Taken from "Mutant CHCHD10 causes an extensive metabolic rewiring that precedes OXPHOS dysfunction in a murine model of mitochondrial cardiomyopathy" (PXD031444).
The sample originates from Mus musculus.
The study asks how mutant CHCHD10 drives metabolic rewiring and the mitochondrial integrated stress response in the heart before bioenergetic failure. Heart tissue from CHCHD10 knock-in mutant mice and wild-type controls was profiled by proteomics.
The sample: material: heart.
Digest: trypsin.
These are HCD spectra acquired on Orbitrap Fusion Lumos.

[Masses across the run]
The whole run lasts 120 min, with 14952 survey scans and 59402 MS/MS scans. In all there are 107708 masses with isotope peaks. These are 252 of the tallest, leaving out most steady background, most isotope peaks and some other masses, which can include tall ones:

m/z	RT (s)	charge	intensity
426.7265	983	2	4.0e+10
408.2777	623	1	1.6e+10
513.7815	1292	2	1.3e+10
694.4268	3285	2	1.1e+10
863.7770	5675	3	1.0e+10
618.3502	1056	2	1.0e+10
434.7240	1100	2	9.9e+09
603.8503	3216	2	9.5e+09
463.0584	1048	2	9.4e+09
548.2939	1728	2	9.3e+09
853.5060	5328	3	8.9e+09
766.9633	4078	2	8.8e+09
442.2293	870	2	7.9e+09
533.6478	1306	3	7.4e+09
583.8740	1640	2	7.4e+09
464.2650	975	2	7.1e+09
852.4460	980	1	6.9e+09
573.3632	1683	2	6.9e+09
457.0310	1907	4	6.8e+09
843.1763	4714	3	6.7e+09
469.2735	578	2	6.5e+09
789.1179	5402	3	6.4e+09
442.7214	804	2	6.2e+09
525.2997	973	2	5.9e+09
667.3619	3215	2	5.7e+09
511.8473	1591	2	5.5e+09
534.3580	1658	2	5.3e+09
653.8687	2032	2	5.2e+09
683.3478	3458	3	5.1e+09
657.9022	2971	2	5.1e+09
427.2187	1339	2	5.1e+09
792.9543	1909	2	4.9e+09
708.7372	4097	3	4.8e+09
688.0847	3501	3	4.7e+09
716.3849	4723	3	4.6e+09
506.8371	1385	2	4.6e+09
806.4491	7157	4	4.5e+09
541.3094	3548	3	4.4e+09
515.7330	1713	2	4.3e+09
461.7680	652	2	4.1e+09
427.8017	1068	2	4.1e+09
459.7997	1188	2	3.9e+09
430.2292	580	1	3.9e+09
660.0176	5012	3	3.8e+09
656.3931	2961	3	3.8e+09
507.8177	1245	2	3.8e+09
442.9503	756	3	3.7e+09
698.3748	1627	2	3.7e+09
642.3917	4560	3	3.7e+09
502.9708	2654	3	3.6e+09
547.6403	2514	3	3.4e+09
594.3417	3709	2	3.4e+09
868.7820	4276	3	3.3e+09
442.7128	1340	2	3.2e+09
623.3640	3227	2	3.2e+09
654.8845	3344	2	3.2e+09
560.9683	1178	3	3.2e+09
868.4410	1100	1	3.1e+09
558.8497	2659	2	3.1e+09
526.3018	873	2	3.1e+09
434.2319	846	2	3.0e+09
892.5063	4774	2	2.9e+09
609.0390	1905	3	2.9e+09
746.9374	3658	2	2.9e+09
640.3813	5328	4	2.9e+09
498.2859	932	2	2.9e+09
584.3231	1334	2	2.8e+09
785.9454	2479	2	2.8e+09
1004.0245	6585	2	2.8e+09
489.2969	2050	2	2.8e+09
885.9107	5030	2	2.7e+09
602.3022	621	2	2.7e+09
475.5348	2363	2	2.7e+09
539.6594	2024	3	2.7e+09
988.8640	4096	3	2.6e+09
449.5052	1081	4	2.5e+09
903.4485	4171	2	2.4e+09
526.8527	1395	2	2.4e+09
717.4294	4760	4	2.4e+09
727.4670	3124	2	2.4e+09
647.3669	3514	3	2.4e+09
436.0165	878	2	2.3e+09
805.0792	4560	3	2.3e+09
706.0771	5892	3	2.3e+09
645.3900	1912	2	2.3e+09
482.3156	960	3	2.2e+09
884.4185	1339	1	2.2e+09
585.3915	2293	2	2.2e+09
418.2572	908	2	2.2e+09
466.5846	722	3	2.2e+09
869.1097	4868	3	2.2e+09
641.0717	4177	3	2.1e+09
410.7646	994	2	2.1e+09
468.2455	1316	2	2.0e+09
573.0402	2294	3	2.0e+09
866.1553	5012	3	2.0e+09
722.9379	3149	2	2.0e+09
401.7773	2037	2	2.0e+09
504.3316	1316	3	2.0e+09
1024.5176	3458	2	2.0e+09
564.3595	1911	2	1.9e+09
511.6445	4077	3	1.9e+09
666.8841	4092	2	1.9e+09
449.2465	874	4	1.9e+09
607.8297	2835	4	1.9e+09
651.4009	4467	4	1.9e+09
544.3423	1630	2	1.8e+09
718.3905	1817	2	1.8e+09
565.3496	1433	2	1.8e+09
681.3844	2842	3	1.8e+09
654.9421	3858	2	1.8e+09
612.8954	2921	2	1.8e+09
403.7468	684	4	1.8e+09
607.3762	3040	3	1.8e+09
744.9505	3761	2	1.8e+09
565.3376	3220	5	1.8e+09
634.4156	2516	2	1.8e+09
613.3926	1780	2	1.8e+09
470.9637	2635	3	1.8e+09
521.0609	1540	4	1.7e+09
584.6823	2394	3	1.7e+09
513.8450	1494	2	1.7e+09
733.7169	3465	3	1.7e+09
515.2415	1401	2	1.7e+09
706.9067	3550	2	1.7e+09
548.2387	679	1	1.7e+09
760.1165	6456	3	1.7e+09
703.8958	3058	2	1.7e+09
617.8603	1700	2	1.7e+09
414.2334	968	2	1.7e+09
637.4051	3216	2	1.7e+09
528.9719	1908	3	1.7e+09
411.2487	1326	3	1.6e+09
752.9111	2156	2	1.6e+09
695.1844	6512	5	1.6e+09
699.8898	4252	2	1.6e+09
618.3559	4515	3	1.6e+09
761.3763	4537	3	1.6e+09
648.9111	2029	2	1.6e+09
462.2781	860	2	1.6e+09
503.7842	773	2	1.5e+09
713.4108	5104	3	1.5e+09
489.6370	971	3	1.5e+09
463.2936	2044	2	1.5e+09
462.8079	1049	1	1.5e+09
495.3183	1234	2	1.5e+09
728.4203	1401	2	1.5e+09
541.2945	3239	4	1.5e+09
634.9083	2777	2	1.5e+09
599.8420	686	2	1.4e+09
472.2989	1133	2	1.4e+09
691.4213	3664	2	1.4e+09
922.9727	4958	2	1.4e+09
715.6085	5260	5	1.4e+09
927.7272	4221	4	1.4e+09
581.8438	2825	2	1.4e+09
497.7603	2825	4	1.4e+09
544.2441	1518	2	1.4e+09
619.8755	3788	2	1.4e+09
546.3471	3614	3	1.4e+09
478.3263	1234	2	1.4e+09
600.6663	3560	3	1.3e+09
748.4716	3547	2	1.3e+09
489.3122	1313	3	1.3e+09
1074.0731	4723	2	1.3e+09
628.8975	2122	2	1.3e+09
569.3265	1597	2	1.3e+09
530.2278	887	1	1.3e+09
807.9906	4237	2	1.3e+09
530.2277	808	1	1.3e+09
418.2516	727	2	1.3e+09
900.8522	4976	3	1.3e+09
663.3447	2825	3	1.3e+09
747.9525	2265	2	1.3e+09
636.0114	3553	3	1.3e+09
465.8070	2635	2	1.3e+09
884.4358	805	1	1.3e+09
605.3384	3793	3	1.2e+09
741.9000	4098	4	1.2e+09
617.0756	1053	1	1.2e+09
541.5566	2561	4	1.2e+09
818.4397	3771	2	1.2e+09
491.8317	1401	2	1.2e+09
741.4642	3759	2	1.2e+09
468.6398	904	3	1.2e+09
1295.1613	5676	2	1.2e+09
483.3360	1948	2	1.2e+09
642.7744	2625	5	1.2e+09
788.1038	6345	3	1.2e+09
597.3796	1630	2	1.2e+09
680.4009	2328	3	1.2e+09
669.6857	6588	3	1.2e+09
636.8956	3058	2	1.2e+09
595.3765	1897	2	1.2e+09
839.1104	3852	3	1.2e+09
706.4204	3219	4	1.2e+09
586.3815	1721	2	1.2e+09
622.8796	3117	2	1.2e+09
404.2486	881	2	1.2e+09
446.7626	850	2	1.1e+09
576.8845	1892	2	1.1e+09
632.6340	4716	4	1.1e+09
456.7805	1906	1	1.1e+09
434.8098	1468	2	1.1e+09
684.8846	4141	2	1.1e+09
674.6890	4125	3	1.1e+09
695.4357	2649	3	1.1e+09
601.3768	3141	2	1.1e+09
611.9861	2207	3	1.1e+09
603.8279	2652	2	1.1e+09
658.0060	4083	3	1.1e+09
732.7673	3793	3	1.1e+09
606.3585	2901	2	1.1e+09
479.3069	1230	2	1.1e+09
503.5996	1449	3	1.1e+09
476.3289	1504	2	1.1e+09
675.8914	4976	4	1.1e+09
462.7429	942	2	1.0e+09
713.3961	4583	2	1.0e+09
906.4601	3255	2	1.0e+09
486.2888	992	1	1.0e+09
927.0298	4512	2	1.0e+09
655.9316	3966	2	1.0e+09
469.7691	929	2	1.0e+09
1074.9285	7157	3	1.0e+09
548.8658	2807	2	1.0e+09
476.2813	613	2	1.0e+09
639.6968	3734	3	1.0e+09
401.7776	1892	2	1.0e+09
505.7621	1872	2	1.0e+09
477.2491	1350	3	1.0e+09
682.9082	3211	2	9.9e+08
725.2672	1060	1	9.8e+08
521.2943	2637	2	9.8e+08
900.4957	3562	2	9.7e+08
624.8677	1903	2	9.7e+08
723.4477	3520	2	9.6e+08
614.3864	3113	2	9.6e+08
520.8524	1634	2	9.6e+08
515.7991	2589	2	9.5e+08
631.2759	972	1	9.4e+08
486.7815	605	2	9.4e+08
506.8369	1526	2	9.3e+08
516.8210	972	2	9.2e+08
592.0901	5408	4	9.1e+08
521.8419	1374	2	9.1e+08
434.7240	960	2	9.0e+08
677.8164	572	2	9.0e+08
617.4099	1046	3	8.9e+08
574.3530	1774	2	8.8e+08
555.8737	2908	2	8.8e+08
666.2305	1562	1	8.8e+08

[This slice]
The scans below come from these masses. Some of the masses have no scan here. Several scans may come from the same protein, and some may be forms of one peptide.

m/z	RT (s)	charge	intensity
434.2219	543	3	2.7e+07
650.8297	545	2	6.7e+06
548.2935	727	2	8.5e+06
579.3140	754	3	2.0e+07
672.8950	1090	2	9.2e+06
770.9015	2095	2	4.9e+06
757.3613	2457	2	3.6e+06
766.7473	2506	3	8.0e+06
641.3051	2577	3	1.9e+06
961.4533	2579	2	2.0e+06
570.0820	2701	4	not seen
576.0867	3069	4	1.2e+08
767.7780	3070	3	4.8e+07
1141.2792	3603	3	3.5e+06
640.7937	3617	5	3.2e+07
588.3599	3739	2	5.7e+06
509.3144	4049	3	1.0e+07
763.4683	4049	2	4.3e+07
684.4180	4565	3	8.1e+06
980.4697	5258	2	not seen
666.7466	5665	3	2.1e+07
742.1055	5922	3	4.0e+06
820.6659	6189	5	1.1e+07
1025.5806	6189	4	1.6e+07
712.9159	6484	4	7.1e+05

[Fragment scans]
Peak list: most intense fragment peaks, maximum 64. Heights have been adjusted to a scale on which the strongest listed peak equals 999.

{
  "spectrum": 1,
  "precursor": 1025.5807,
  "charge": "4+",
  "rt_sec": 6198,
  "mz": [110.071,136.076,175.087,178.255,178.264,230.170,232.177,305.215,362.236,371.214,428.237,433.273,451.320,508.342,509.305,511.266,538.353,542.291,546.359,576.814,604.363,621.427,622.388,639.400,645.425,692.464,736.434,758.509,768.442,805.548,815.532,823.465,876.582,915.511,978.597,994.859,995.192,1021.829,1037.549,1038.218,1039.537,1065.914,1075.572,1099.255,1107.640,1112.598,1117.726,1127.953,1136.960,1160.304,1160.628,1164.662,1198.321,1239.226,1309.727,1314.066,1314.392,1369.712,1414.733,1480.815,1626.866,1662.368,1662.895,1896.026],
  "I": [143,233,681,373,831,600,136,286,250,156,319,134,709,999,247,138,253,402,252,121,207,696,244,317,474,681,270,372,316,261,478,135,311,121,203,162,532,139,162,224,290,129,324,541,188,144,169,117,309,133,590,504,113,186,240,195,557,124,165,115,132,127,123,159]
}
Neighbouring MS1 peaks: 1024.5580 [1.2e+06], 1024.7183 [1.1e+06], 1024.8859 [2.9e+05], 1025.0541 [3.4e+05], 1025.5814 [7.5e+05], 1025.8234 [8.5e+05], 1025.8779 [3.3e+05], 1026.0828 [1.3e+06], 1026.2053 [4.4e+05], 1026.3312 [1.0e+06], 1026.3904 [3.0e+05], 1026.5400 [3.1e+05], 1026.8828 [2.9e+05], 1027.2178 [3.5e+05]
Top candidate: [+304.2071]-GFLNSSELSELAAGPDREGSLK[+304.2071]DQLALAIGK[+304.2071] (very likely)
Source protein: Elongation factor Ts, mitochondrial (Tsfm, Q9CZR8)
Identified fragments:
  451.320 y1 +K[+304.2071]
  508.342 y2 +G
  621.427 y3 +I
  692.464 y4 +A
  805.548 y5 +L
  876.582 y6 +A
  1117.726 y8 +QL
  362.236 b1 +[+304.2071]-G
  509.305 b2 +F
  622.388 b3 +L
  736.434 b4 +N
  823.465 b5 +S
  1039.537 b7 +SE
  994.859 b23+++
  1037.549 b24+++ +Q
  1160.304 b28+++
  305.215 cleaved tag
  995.192 b23+++ iso1

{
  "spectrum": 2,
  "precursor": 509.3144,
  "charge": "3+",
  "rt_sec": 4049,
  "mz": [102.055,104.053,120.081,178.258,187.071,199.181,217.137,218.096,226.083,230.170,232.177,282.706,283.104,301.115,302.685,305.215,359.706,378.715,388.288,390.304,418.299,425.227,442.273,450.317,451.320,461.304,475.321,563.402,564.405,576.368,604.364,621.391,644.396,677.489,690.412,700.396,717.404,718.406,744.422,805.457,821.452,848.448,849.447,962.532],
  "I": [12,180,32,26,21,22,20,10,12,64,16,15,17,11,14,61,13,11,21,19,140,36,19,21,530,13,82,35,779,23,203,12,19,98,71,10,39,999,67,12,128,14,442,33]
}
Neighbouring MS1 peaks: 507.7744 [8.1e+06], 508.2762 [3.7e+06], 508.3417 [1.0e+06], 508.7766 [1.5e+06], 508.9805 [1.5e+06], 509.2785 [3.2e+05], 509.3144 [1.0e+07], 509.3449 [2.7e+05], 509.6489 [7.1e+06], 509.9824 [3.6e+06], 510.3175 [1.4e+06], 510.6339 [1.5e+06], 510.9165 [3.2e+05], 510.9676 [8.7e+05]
Top candidate: [+304.2071]-LGENMILK[+304.2071] (near certain)
Source protein: Elongation factor Ts, mitochondrial (Tsfm, Q9CZR8)
Identified fragments:
  451.320 y1 +K[+304.2071]
  564.405 y2 +L
  282.706 y2++
  677.489 y3 +I
  418.299 b1 +[+304.2071]-L
  475.321 b2 +G
  604.364 b3 +E
  718.406 b4 +N
  849.447 b5 +M
  962.532 b6 +I
  700.396 b4-H2O
  390.304 a1
  576.368 a3
  690.412 a4
  821.452 a5
  187.071 GE internal
  283.104 GEN-H2O internal
  301.115 GEN internal
  102.055 Imm-E
  104.053 Imm-M
  305.215 cleaved tag

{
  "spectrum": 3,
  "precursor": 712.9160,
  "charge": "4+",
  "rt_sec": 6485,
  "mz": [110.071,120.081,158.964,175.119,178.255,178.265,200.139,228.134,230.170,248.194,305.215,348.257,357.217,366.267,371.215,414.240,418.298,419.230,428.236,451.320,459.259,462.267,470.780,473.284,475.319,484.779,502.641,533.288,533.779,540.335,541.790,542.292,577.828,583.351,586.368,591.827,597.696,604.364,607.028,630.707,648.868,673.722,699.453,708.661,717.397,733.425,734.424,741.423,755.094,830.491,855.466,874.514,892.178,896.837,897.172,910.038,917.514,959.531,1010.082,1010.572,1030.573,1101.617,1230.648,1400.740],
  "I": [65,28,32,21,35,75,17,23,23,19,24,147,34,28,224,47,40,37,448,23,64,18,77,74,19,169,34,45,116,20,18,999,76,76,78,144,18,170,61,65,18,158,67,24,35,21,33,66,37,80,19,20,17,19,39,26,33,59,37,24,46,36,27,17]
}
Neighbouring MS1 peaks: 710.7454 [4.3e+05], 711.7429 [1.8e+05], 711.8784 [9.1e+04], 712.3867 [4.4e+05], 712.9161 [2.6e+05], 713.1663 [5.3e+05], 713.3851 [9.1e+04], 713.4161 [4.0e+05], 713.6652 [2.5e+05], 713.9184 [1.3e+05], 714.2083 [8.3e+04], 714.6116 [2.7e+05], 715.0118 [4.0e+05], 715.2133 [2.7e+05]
Top candidate: [+304.2071]-RGVNADK[+304.2071]VGIEAAEMLLANLR (near certain)
Source protein: RNA 3'-terminal phosphate cyclase (RtcA, Q9D7H3)
Identified fragments:
  175.119 y1 +R
  473.284 y4 +ANL
  586.368 y5 +L
  699.453 y6 +L
  830.491 y7 +M
  959.531 y8 +E
  1030.573 y9 +A
  1101.617 y10 +A
  1230.648 y11 +E
  917.514 b6
  459.259 b6++
  502.641 b9+++ +K[+304.2071]VG
  540.335 b10+++ +I
  874.514 b11++ +E
  583.351 b11+++
  910.038 b12++ +A
  607.028 b12+++
  630.707 b13+++ +A
  1010.082 b14++ +E
  673.722 b14+++
  717.397 b15+++ +M
  755.094 b16+++ +L
  892.178 b20+++
  708.661 p-NH3++++
  200.139 NL-CO internal
  228.134 NL internal
  305.215 cleaved tag

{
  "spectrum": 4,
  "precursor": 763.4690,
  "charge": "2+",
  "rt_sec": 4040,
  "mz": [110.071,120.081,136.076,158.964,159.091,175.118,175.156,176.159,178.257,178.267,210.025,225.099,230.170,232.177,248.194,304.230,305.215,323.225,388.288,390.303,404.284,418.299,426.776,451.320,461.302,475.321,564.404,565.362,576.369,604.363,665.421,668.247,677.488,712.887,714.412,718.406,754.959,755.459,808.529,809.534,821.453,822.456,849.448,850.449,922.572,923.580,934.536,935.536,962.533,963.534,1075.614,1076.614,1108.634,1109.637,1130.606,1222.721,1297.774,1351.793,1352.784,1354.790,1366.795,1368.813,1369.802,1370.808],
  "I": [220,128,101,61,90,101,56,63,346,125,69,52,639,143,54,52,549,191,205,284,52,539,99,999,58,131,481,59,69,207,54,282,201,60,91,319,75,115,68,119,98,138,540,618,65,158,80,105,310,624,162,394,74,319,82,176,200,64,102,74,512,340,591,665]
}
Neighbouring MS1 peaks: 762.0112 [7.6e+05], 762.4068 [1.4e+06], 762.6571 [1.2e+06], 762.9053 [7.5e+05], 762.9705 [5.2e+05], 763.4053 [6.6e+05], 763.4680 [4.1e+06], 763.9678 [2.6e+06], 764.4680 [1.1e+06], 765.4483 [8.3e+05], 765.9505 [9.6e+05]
Same neutral mass as scan 2, in a different charge state and at about the same time. Recurring here: that scan's b2, b3, b4, b5, b6, y1, y2 and y3.
Top candidate: [+304.2071]-LGENMILK[+304.2071] (near certain)
Source protein: Elongation factor Ts, mitochondrial (Tsfm, Q9CZR8)
Identified fragments:
  451.320 y1 +K[+304.2071]
  564.404 y2 +L
  677.488 y3 +I
  808.529 y4 +M
  922.572 y5 +N
  1108.634 y7 +GE
  418.299 b1 +[+304.2071]-L
  475.321 b2 +G
  604.363 b3 +E
  718.406 b4 +N
  849.448 b5 +M
  962.533 b6 +I
  1075.614 b7 +L
  390.303 a1
  576.369 a3
  821.453 a5
  934.536 a6
  754.959 p-NH3++
  305.215 cleaved tag
  755.459 p-NH3++ iso1

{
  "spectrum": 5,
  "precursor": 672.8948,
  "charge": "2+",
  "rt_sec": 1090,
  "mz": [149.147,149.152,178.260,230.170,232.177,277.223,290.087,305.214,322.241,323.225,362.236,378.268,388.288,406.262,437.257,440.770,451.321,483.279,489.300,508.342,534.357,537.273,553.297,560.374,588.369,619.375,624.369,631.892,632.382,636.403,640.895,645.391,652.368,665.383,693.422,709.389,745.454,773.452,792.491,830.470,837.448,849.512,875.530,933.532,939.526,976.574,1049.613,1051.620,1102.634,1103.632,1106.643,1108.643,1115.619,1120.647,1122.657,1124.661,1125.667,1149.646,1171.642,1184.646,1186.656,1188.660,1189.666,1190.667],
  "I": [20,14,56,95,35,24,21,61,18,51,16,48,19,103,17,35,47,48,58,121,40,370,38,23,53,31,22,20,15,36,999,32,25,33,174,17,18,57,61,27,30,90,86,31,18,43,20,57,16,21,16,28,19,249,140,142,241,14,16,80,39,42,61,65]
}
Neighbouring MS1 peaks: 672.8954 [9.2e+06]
Top candidate: [+304.2071]-TM[+15.9949]VGQGK[+304.2071] (near certain)
Source protein: Delta-1-pyrroline-5-carboxylate dehydrogenase, mitochondrial (Aldh4a1, Q8CHT0)
Identified fragments:
  451.321 y1 +K[+304.2071]
  508.342 y2 +G
  636.403 y3 +Q
  693.422 y4 +G
  792.491 y5 +V
  939.526 y6 +M[+15.9949]
  406.262 b1 +[+304.2071]-T
  553.297 b2 +M[+15.9949]
  652.368 b3 +V
  709.389 b4 +G
  837.448 b5 +Q
  619.375 y3-NH3
  875.530 y6-CH4SO
  489.300 b2-CH4SO
  588.369 b3-CH4SO
  645.391 b4-CH4SO
  773.452 b5-CH4SO
  830.470 b6-CH4SO
  378.268 a1
  624.369 a3
  640.895 p-CH4SO++
  305.214 cleaved tag

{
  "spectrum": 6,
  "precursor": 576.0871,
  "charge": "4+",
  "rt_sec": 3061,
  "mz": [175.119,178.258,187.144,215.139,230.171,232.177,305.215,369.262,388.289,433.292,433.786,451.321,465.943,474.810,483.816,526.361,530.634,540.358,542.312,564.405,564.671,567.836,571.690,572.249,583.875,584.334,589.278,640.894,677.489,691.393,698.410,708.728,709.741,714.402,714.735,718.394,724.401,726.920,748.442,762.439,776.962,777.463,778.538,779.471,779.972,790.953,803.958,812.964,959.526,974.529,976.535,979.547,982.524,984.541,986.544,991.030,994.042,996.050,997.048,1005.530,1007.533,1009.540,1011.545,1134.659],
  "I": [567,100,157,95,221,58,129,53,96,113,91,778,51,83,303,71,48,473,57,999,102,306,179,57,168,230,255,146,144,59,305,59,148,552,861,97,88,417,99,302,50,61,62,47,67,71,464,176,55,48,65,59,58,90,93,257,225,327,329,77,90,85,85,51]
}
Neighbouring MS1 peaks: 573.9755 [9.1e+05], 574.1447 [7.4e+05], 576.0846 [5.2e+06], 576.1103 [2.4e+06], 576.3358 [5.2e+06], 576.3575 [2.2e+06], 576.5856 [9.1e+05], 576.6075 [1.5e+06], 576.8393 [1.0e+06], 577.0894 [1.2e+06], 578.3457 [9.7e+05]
Top candidate: [+304.2071]-K[+304.2071]EWDLK[+304.2071]PMADR (near certain)
Source protein: Delta-1-pyrroline-5-carboxylate dehydrogenase, mitochondrial (Aldh4a1, Q8CHT0)
Identified fragments:
  175.119 y1 +R
  589.278 y5
  1134.659 y7 +LK[+304.2071]
  567.836 y7++
  718.394 y9++ +WD
  369.262 b1++ +[+304.2071]-K[+304.2071]
  433.786 b2++ +E
  584.334 b4++ +WD
  571.690 b6+++ +LK[+304.2071]
  709.741 b10+++
  572.249 y5-NH3
  305.215 cleaved tag

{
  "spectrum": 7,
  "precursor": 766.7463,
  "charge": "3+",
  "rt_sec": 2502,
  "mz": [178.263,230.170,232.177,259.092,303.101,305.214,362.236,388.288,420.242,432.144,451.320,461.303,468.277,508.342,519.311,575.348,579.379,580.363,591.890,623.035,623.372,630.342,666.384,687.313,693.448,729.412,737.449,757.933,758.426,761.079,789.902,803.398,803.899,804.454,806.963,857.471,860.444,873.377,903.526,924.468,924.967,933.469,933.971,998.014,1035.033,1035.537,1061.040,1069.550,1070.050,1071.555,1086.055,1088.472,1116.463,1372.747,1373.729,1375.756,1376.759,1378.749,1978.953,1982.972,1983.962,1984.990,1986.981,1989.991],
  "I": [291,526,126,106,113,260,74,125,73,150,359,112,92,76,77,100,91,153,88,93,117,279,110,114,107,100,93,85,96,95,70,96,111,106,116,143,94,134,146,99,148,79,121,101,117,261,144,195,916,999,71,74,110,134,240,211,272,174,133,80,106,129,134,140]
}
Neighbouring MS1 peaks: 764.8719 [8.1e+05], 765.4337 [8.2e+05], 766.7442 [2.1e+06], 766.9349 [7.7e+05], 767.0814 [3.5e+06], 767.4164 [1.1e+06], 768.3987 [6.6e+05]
Top candidate: [+42.0106]-MEEVRGENEGK[+304.2071]LEK[+304.2071] (near certain)
Source protein: Transcription elongation factor A protein-like 3 (Tceal3, Q8R0A5)
Identified fragments:
  451.320 y1 +K[+304.2071]
  580.363 y2 +E
  693.448 y3 +L
  591.890 y5++ +GK[+304.2071]
  623.035 y11+++
  303.101 b2 +[+42.0106]-ME
  432.144 b3 +E
  687.313 b5 +VR
  873.377 b7 +GE
  1116.463 b9 +NE
  803.398 b11++ +GK[+304.2071]
  924.468 b13++ +LE
  1088.472 a9
  305.214 cleaved tag
  623.372 y11+++ iso1
  803.899 b11++ iso1
  924.967 b13++ iso1

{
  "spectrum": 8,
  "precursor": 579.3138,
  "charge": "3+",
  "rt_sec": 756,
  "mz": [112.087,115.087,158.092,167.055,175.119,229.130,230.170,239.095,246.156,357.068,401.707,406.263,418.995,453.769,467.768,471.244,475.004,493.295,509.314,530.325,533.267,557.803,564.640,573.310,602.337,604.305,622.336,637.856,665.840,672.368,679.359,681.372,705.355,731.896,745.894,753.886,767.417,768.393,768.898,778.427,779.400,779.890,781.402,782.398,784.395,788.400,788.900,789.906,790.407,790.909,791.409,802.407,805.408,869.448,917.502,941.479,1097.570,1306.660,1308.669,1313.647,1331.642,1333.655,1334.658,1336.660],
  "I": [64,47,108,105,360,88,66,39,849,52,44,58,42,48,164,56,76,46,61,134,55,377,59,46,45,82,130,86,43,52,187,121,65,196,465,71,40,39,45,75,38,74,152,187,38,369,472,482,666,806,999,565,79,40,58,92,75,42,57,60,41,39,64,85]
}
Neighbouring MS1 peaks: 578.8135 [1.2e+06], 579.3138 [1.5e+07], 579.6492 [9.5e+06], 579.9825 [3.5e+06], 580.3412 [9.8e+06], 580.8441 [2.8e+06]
Top candidate: [+304.2071]-TSEGVRPTAASEAR (near certain)
Source protein: AFG1-like ATPase (Afg1l, Q3V384)
Identified fragments:
  175.119 y1 +R
  246.156 y2 +A
  533.267 y5 +ASE
  604.305 y6 +A
  705.355 y7 +T
  802.407 y8 +P
  401.707 y8++
  557.803 y11++ +GVR
  665.840 y13++ +SE
  406.263 b1 +[+304.2071]-T
  493.295 b2 +S
  622.336 b3 +E
  679.359 b4 +G
  778.427 b5 +V
  467.768 b6++ +R
  602.337 b9++ +PTA
  637.856 b10++ +A
  681.372 b11++ +S
  745.894 b12++ +E
  158.092 y1-NH3
  229.130 y2-NH3
  784.395 y8-H2O
  941.479 y9-NH3
  471.244 y9-NH3++
  1097.570 y11-NH3
  1313.647 y13-NH3
  917.502 b6-NH3
  672.368 b11-H2O++
  573.310 p-H2O+++
  112.087 Imm-R-NH3

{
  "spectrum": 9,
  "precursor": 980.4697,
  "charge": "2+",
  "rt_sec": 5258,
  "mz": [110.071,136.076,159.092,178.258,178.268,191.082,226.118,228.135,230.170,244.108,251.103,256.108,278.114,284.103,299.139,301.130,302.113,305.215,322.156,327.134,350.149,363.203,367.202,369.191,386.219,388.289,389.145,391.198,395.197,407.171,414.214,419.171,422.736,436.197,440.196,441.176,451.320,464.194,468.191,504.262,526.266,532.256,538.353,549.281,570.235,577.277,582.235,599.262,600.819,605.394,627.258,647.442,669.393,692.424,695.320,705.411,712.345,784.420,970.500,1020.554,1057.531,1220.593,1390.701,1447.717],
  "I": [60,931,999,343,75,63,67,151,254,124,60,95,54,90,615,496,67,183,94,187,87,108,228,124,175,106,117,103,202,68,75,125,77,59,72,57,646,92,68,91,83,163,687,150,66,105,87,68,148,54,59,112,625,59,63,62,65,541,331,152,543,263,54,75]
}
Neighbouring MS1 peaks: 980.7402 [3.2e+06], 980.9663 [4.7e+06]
Top candidate: YYWGGLYSWDMSK[+304.2071] (near certain)
Source protein: Fibrinogen beta chain (Fgb, Q8K0E8)
Identified fragments:
  451.320 y1 +K[+304.2071]
  538.353 y2 +S
  669.393 y3 +M
  784.420 y4 +D
  970.500 y5 +W
  1057.531 y6 +S
  1220.593 y7 +Y
  1390.701 y9 +GL
  1447.717 y10 +G
  327.134 b2 +YY
  570.235 b4 +WG
  627.258 b5 +G
  299.139 a2
  599.262 a5
  228.135 GGL internal
  244.108 WG internal
  251.103 YS internal
  301.130 WGG internal
  302.113 WD internal
  322.156 YW-CO internal
  350.149 YW internal
  389.145 SWD internal
  391.198 GGLY internal
  407.171 YWG internal
  414.214 WGGL internal
  464.194 YWGG internal
  136.076 Imm-Y
  159.092 Imm-W
  305.215 cleaved tag

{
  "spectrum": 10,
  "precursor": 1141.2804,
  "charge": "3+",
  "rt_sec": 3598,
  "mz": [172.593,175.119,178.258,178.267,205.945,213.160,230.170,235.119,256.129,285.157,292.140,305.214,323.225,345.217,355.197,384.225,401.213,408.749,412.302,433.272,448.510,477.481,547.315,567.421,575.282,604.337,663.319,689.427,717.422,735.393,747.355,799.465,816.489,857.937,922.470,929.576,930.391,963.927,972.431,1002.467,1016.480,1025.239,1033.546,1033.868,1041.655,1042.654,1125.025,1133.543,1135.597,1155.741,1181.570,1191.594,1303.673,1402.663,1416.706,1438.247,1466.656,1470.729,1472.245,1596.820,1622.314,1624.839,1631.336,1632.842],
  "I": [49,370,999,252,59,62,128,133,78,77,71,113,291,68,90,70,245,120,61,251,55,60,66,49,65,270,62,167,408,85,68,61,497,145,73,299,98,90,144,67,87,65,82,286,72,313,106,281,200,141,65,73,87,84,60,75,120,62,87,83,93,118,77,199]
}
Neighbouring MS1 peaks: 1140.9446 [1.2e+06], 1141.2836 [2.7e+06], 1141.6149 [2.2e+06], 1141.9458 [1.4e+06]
Top candidate: unidentified

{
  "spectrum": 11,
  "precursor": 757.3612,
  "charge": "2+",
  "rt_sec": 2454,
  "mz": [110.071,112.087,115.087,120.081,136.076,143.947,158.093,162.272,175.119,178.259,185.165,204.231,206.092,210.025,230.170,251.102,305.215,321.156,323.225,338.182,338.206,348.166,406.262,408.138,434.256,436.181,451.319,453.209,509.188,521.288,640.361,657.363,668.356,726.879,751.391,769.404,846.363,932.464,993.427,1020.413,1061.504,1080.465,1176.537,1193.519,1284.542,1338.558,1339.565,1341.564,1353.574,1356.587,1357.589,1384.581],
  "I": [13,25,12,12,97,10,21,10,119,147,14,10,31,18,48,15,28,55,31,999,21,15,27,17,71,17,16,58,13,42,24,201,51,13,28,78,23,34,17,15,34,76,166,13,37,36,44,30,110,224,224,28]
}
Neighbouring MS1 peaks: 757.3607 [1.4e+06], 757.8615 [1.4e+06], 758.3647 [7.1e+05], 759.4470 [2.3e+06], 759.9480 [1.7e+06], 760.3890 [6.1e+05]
Top candidate: [+304.2071]-ESFTYEDYR (near certain)
Source protein: Actin-histidine N-methyltransferase (Setd3, Q91WC0)
Identified fragments:
  175.119 y1 +R
  338.182 y2 +Y
  453.209 y3 +D
  846.363 y6 +TYE
  993.427 y7 +F
  1080.465 y8 +S
  434.256 b1 +[+304.2071]-E
  521.288 b2 +S
  668.356 b3 +F
  769.404 b4 +T
  932.464 b5 +Y
  1061.504 b6 +E
  1176.537 b7 +D
  158.093 y1-NH3
  321.156 y2-NH3
  436.181 y3-NH3
  751.391 b4-H2O
  406.262 a1
  640.361 a3
  408.138 YED internal
  509.188 TYED internal
  112.087 Imm-R-NH3
  120.081 Imm-F
  136.076 Imm-Y
  305.215 cleaved tag

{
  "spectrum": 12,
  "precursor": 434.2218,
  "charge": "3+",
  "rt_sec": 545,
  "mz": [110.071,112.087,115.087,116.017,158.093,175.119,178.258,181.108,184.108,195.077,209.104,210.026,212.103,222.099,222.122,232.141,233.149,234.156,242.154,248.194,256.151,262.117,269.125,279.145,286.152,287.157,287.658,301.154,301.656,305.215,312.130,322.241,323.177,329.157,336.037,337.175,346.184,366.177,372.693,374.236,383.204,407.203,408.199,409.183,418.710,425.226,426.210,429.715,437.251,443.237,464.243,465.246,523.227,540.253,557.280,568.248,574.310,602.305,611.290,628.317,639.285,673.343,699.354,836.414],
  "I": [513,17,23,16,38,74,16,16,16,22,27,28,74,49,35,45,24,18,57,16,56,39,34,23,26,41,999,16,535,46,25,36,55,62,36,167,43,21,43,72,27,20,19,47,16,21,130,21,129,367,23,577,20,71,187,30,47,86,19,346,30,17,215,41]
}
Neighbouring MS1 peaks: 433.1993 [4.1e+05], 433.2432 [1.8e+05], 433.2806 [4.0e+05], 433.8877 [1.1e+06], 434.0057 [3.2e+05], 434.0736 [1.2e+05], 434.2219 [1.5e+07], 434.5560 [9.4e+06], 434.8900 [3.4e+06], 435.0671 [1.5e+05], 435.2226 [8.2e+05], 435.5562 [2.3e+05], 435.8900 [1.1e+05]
Top candidate: [+304.2071]-C[+57.0215]HAANPNGR (near certain)
Source protein: Fibrinogen beta chain (Fgb, Q8K0E8)
Identified fragments:
  175.119 y1 +R
  232.141 y2 +G
  346.184 y3 +N
  443.237 y4 +P
  222.122 y4++
  557.280 y5 +N
  279.145 y5++
  628.317 y6 +A
  699.354 y7 +A
  836.414 y8 +H
  418.710 y8++
  465.246 b1 +[+304.2071]-C[+57.0215]
  602.305 b2 +H
  301.656 b2++
  673.343 b3 +A
  337.175 b3++
  372.693 b4++ +A
  429.715 b5++ +N
  158.093 y1-NH3
  329.157 y3-NH3
  425.226 y4-H2O
  426.210 y4-NH3
  540.253 y5-NH3
  611.290 y6-NH3
  437.251 a1
  574.310 a2
  181.108 HA-CO internal
  184.108 NP-CO internal
  209.104 HA internal
  212.103 NP internal
  269.125 PNG internal
  110.071 Imm-H
  112.087 Imm-R-NH3
  305.215 cleaved tag

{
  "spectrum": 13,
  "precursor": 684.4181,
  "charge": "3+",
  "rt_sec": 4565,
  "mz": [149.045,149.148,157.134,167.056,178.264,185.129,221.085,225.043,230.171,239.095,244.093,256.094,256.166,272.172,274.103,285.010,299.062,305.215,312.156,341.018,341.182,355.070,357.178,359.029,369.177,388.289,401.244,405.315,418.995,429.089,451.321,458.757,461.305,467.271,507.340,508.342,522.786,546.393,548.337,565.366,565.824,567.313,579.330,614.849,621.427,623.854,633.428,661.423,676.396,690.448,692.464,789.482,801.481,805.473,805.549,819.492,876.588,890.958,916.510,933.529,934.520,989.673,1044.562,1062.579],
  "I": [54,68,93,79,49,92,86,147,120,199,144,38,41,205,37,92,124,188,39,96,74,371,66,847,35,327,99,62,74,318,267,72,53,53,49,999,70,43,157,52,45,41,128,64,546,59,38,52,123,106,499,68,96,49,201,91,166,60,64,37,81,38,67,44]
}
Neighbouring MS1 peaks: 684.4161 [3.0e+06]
Relative to scan 1, this peptide measures about 2048.06 Da lighter. Shared peaks include scan 1's y1, y2, y3, y4, y5 and y6.
Top candidate: EGSLK[+304.2071]DQLALAIGK[+304.2071] (near certain)
Source protein: Elongation factor Ts, mitochondrial (Tsfm, Q9CZR8)
Identified fragments:
  451.321 y1 +K[+304.2071]
  508.342 y2 +G
  621.427 y3 +I
  692.464 y4 +A
  805.549 y5 +L
  876.588 y6 +A
  989.673 y7 +L
  274.103 b3 +EGS
  819.492 b5 +LK[+304.2071]
  934.520 b6 +D
  1062.579 b7 +Q
  623.854 b9++ +LA
  256.094 b3-H2O
  369.177 b4-H2O
  801.481 b5-H2O
  401.244 b5-H2O++
  916.510 b6-H2O
  458.757 b6-H2O++
  1044.562 b7-H2O
  522.786 b7-H2O++
  579.330 b8-H2O++
  614.849 b9-H2O++
  157.134 LA-CO internal
  185.129 LA internal
  244.093 DQ internal
  256.166 ALA internal
  357.178 DQL internal
  546.393 LK[+304.2071] internal
  548.337 K[+304.2071]D internal
  633.428 SLK[+304.2071] internal
  661.423 LK[+304.2071]D internal
  676.396 K[+304.2071]DQ internal
  690.448 GSLK[+304.2071] internal
  789.482 LK[+304.2071]DQ internal
  305.215 cleaved tag

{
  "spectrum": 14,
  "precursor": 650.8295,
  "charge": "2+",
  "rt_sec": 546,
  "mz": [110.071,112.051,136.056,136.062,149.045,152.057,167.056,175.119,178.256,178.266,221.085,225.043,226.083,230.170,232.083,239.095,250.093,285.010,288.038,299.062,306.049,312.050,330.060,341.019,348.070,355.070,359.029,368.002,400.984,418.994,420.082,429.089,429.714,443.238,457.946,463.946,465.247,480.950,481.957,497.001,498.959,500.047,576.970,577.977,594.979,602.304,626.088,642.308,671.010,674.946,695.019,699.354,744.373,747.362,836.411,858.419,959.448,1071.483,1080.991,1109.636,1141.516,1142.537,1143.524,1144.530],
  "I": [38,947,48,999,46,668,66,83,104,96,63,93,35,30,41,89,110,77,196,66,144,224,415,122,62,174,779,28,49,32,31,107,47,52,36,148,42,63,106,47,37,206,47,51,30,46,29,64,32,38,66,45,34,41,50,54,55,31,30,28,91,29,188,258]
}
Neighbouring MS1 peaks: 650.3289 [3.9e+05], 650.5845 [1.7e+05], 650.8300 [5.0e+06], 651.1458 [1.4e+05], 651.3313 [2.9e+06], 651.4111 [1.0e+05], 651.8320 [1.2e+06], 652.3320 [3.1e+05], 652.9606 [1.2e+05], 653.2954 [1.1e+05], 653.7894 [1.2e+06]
Same neutral mass as scan 12, in a different charge state and at about the same time. The peaks in common include that scan's b1, b2, b5++, y1, y4, y7 and y8.
Top candidate: [+304.2071]-C[+57.0215]HAANPNGR (very likely)
Source protein: Fibrinogen beta chain (Fgb, Q8K0E8)
Identified fragments:
  175.119 y1 +R
  443.238 y4 +PNG
  699.354 y7 +AAN
  836.411 y8 +H
  465.247 b1 +[+304.2071]-C[+57.0215]
  602.304 b2 +H
  744.373 b4 +AA
  858.419 b5 +N
  429.714 b5++
  642.308 p-NH3++
  110.071 Imm-H

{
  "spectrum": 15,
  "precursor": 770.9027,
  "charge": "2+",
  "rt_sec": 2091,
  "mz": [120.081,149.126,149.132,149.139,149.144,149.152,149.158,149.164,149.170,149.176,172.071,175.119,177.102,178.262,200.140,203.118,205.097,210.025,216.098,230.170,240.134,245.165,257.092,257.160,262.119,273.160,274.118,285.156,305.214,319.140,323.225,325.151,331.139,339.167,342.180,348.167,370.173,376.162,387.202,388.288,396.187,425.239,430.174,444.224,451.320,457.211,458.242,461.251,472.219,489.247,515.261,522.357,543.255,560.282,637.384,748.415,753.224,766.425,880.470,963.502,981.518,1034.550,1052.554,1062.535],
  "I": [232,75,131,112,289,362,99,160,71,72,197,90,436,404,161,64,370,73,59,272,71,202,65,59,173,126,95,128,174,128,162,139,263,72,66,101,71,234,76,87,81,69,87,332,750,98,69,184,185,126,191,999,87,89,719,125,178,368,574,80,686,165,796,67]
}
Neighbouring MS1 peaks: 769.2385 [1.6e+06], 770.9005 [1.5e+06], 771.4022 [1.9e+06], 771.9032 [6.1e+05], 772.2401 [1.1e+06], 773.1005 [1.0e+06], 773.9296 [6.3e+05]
Top candidate: GFGNIATNEDAK[+304.2071] (near certain)
Source protein: Fibrinogen beta chain (Fgb, Q8K0E8)
Identified fragments:
  451.320 y1 +K[+304.2071]
  522.357 y2 +A
  637.384 y3 +D
  766.425 y4 +E
  880.470 y5 +N
  981.518 y6 +T
  1052.554 y7 +A
  205.097 b2 +GF
  262.119 b3 +G
  376.162 b4 +N
  489.247 b5 +I
  560.282 b6 +A
  748.415 y4-H2O
  963.502 y6-H2O
  1034.550 y7-H2O
  472.219 b5-NH3
  543.255 b6-NH3
  177.102 a2
  348.167 a4
  461.251 a5
  172.071 GN internal
  216.098 TN internal
  285.156 GNI internal
  319.140 FGN internal
  120.081 Imm-F
  305.214 cleaved tag

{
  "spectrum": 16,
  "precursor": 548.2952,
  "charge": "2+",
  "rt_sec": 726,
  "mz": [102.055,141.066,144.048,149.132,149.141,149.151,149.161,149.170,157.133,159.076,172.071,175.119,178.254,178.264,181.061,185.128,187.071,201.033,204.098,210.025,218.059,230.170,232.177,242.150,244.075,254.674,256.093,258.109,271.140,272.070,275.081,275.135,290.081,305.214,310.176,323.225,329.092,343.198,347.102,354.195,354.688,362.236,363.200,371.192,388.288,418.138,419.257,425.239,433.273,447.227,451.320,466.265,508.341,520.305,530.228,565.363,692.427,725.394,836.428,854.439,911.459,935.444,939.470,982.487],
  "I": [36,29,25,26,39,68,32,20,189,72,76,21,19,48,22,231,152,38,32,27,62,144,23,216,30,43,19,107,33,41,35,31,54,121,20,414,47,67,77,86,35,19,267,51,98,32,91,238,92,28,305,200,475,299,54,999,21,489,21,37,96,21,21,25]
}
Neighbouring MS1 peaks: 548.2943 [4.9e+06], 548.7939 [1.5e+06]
Top candidate: LAGEC[+57.0215]GGK[+304.2071] (near certain)
Source protein: Delta-1-pyrroline-5-carboxylate dehydrogenase, mitochondrial (Aldh4a1, Q8CHT0)
Identified fragments:
  451.320 y1 +K[+304.2071]
  508.341 y2 +G
  565.363 y3 +G
  725.394 y4 +C[+57.0215]
  363.200 y4++
  854.439 y5 +E
  911.459 y6 +G
  982.487 y7 +A
  185.128 b2 +LA
  242.150 b3 +G
  371.192 b4 +E
  354.688 y4-NH3++
  836.428 y5-H2O
  447.227 y6-H2O++
  157.133 a2
  343.198 a4
  159.076 GE-CO internal
  187.071 GE internal
  218.059 C[+57.0215]G internal
  258.109 AGE internal
  272.070 EC[+57.0215]-H2O internal
  275.081 C[+57.0215]GG internal
  290.081 EC[+57.0215] internal
  329.092 GEC[+57.0215]-H2O internal
  347.102 GEC[+57.0215] internal
  418.138 AGEC[+57.0215] internal
  102.055 Imm-E
  305.214 cleaved tag

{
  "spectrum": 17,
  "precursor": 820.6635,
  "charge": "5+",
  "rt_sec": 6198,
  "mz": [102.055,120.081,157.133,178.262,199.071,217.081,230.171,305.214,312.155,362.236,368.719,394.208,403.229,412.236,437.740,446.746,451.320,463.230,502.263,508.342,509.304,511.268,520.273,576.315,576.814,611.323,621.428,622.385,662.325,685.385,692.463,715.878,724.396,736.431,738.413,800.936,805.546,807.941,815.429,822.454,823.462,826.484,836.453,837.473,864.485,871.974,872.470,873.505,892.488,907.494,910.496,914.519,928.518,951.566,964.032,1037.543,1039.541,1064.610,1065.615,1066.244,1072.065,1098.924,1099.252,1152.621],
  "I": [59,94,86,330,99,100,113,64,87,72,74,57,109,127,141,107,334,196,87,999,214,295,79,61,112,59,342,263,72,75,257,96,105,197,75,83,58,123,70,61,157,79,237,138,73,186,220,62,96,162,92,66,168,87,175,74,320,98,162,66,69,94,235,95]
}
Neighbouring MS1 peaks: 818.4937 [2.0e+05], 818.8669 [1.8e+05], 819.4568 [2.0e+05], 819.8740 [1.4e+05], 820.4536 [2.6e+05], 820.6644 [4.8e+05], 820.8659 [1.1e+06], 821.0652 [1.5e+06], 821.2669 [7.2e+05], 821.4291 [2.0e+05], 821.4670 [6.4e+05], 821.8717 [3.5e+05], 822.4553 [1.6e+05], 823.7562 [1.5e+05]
Same neutral mass as scan 1, at another charge and at about the same time. The peaks in common include scan 1's b5, b7, b24+++, y1, y2, y3, y4 and y5.
Top candidate: [+304.2071]-GFLNSSELSELAAGPDREGSLK[+304.2071]DQLALAIGK[+304.2071] (near certain)
Source protein: Elongation factor Ts, mitochondrial (Tsfm, Q9CZR8)
Identified fragments:
  451.320 y1 +K[+304.2071]
  508.342 y2 +G
  621.428 y3 +I
  692.463 y4 +A
  805.546 y5 +L
  873.505 y20+++
  362.236 b1 +[+304.2071]-G
  509.304 b2 +F
  622.385 b3 +L
  736.431 b4 +N
  823.462 b5 +S
  910.496 b6 +S
  1039.541 b7 +E
  1152.621 b8 +L
  1037.543 b24+++
  1098.924 b26+++ +LA
  892.488 b6-H2O
  199.071 SE-H2O internal
  217.081 SE internal
  102.055 Imm-E
  120.081 Imm-F
  305.214 cleaved tag
  1099.252 b26+++ iso1

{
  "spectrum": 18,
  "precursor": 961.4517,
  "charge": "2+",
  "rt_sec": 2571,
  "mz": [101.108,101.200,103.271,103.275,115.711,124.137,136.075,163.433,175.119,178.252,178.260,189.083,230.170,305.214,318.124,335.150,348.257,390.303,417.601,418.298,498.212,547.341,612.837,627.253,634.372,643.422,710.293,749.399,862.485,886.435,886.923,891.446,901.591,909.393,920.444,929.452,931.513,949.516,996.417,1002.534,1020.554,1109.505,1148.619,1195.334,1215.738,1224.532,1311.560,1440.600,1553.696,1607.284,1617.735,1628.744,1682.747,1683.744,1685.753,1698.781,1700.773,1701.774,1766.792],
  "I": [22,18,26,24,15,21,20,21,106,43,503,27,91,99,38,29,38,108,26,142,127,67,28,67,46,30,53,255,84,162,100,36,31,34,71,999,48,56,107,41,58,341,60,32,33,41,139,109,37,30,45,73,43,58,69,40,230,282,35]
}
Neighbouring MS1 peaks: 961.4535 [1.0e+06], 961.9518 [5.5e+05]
Top candidate: [+304.2071]-LESDISAQM[+15.9949]EYC[+57.0215]R (near certain)
Source protein: Fibrinogen beta chain (Fgb, Q8K0E8)
Identified fragments:
  175.119 y1 +R
  335.150 y2 +C[+57.0215]
  498.212 y3 +Y
  627.253 y4 +E
  418.298 b1 +[+304.2071]-L
  547.341 b2 +E
  634.372 b3 +S
  749.399 b4 +D
  862.485 b5 +I
  949.516 b6 +S
  1020.554 b7 +A
  1148.619 b8 +Q
  318.124 y2-NH3
  710.293 y5-CH4SO
  909.393 y7-CH4SO
  996.417 y8-CH4SO
  1109.505 y9-CH4SO
  1224.532 y10-CH4SO
  1311.560 y11-CH4SO
  1440.600 y12-CH4SO
  931.513 b6-H2O
  1002.534 b7-H2O
  390.303 a1
  929.452 p-CH4SO++
  136.075 Imm-Y
  305.214 cleaved tag

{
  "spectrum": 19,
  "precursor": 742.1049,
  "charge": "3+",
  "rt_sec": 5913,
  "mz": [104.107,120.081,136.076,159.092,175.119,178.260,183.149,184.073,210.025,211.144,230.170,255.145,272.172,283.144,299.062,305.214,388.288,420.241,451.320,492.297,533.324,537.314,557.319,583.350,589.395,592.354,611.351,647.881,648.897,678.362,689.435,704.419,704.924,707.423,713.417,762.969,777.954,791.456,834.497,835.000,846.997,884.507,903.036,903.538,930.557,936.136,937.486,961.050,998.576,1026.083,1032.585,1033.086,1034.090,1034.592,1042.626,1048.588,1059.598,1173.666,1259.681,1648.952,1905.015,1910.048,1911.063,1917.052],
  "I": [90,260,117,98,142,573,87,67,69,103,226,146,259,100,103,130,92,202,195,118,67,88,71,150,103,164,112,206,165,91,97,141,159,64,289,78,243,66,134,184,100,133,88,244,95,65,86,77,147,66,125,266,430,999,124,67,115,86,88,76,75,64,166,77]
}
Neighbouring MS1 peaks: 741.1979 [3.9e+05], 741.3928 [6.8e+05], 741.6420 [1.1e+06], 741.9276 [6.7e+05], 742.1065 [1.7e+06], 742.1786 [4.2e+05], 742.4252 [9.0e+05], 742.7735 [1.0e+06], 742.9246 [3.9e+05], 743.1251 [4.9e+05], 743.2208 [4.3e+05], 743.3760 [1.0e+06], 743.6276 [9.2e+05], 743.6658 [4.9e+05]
Top candidate: [+304.2071]-DIK[+304.2071]AEELFLWVPR (near certain)
Source protein: Actin-histidine N-methyltransferase (Setd3, Q91WC0)
Identified fragments:
  175.119 y1 +R
  272.172 y2 +P
  557.319 y4 +WV
  930.557 y7 +LFL
  1059.598 y8 +E
  1259.681 y10 +AE
  903.036 y12++ +IK[+304.2071]
  420.241 b1 +[+304.2071]-D
  533.324 b2 +I
  647.881 b6++
  704.419 b7++ +L
  777.954 b8++ +F
  834.497 b9++ +L
  255.145 y2-NH3
  120.081 Imm-F
  159.092 Imm-W
  305.214 cleaved tag
  704.924 b7++ iso1
  835.000 b9++ iso1

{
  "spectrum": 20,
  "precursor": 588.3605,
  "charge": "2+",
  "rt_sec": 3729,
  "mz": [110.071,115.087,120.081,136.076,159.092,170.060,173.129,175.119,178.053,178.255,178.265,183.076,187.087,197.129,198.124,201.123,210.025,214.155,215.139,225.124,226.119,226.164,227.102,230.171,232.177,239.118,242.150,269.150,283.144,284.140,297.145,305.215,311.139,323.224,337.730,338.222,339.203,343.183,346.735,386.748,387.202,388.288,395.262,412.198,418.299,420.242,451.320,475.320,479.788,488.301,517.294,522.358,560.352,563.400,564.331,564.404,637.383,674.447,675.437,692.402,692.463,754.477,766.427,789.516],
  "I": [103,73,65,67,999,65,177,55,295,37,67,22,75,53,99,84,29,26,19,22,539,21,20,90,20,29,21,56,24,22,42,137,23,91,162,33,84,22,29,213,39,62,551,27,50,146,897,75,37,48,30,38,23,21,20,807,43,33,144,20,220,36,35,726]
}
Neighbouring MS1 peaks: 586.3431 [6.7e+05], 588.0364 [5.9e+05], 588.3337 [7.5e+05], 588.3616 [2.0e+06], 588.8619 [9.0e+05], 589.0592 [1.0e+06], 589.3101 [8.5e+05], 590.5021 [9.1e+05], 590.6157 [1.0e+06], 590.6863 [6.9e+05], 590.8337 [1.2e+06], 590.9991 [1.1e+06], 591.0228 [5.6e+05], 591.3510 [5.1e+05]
Top candidate: SLWPQIK[+304.2071] (very likely)
Source protein: Delta-1-pyrroline-5-carboxylate dehydrogenase, mitochondrial (Aldh4a1, Q8CHT0)
Identified fragments:
  451.320 y1 +K[+304.2071]
  564.404 y2 +I
  692.463 y3 +Q
  789.516 y4 +P
  395.262 y4++
  488.301 y5++ +W
  201.123 b2 +SL
  387.202 b3 +W
  674.447 y3-H2O
  675.437 y3-NH3
  386.748 y4-NH3++
  479.788 y5-NH3++
  173.129 a2
  198.124 PQ-CO internal
  214.155 QI-CO internal
  226.119 PQ internal
  242.150 QI internal
  284.140 WP internal
  339.203 PQI internal
  412.198 WPQ internal
  159.092 Imm-W
  305.215 cleaved tag

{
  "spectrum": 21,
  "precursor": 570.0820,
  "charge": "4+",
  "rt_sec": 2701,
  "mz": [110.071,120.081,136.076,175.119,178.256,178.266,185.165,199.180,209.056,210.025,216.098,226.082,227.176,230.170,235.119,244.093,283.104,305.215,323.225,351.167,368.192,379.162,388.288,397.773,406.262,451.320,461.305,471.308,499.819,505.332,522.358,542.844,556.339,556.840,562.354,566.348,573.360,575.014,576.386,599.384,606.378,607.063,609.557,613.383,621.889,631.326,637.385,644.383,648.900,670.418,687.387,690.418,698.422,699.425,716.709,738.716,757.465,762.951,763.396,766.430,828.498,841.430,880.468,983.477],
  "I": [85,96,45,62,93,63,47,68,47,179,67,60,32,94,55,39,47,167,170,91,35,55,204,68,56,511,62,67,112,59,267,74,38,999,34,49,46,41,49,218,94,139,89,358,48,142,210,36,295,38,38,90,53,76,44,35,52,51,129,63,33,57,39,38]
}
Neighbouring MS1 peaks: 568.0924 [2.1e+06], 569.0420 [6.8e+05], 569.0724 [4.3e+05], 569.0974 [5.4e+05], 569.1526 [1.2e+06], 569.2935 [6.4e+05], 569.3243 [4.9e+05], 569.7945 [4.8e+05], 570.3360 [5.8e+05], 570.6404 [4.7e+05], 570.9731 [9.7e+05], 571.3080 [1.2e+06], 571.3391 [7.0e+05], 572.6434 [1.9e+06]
Compared with scan 15, the neutral mass is about 736.51 Da heavier. Shared peaks include that scan's y1, y2, y3, y4 and y5.
Top candidate: [+304.2071]-K[+304.2071]GFGNIATNEDAK[+304.2071] (near certain)
Source protein: Fibrinogen beta chain (Fgb, Q8K0E8)
Identified fragments:
  451.320 y1 +K[+304.2071]
  522.358 y2 +A
  637.385 y3 +D
  766.430 y4 +E
  880.468 y5 +N
  397.773 b2++ +[+304.2071]-K[+304.2071]G
  471.308 b3++ +F
  499.819 b4++ +G
  556.840 b5++ +N
  613.383 b6++ +I
  648.900 b7++ +A
  699.425 b8++ +T
  505.332 y2-NH3
  690.418 b8-H2O++
  216.098 TN internal
  226.082 NE-H2O internal
  244.093 NE internal
  120.081 Imm-F
  305.215 cleaved tag

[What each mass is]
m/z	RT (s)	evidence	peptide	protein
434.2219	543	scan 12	[+304.2071]-C[+57.0215]HAANPNGR	Fgb
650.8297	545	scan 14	[+304.2071]-C[+57.0215]HAANPNGR	Fgb
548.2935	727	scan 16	LAGEC[+57.0215]GGK[+304.2071]	Aldh4a1
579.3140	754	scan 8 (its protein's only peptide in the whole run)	[+304.2071]-TSEGVRPTAASEAR	Afg1l (rests on one peptide)
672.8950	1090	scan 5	[+304.2071]-TM[+15.9949]VGQGK[+304.2071]	Aldh4a1
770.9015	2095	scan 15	GFGNIATNEDAK[+304.2071]	Fgb
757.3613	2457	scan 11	[+304.2071]-ESFTYEDYR	Setd3
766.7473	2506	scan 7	[+42.0106]-MEEVRGENEGK[+304.2071]LEK[+304.2071]	Tceal3
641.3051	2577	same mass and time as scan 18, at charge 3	[+304.2071]-LESDISAQM[+15.9949]EYC[+57.0215]R	Fgb
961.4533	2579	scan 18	[+304.2071]-LESDISAQM[+15.9949]EYC[+57.0215]R	Fgb
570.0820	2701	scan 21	[+304.2071]-K[+304.2071]GFGNIATNEDAK[+304.2071]	Fgb
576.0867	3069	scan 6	[+304.2071]-K[+304.2071]EWDLK[+304.2071]PMADR	Aldh4a1
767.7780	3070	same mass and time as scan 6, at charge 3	[+304.2071]-K[+304.2071]EWDLK[+304.2071]PMADR	Aldh4a1
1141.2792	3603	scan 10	not assigned	-
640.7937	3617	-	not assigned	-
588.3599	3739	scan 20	SLWPQIK[+304.2071]	Aldh4a1
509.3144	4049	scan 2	[+304.2071]-LGENMILK[+304.2071]	Tsfm
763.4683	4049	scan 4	[+304.2071]-LGENMILK[+304.2071]	Tsfm
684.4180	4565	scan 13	EGSLK[+304.2071]DQLALAIGK[+304.2071]	Tsfm
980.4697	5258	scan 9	YYWGGLYSWDMSK[+304.2071]	Fgb
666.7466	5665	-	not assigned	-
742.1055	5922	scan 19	[+304.2071]-DIK[+304.2071]AEELFLWVPR	Setd3
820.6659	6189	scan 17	[+304.2071]-GFLNSSELSELAAGPDREGSLK[+304.2071]DQLALAIGK[+304.2071]	Tsfm
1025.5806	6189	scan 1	[+304.2071]-GFLNSSELSELAAGPDREGSLK[+304.2071]DQLALAIGK[+304.2071]	Tsfm
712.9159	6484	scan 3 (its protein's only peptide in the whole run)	[+304.2071]-RGVNADK[+304.2071]VGIEAAEMLLANLR	RtcA (rests on one peptide)

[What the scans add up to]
- Scans 1, 2, 4, 13 and 17: 3 peptides of Elongation factor Ts, mitochondrial (Tsfm, Q9CZR8). These scans cover residues 161-199 of its 324 residues.
- Scans 5, 6, 16 and 20: 4 peptides of Delta-1-pyrroline-5-carboxylate dehydrogenase, mitochondrial (Aldh4a1, Q8CHT0). These scans cover residues 113-123, 146-152, 310-317 and 358-364 of its 562 residues.
- Scans 9, 12, 14, 15, 18 and 21: 5 peptides of Fibrinogen beta chain (Fgb, Q8K0E8). These scans cover residues 202-214, 291-303 and 427-448 of its 481 residues.
- Scans 11 and 19: 2 peptides of Actin-histidine N-methyltransferase (Setd3, Q91WC0). These scans cover residues 113-125 and 237-245 of its 594 residues.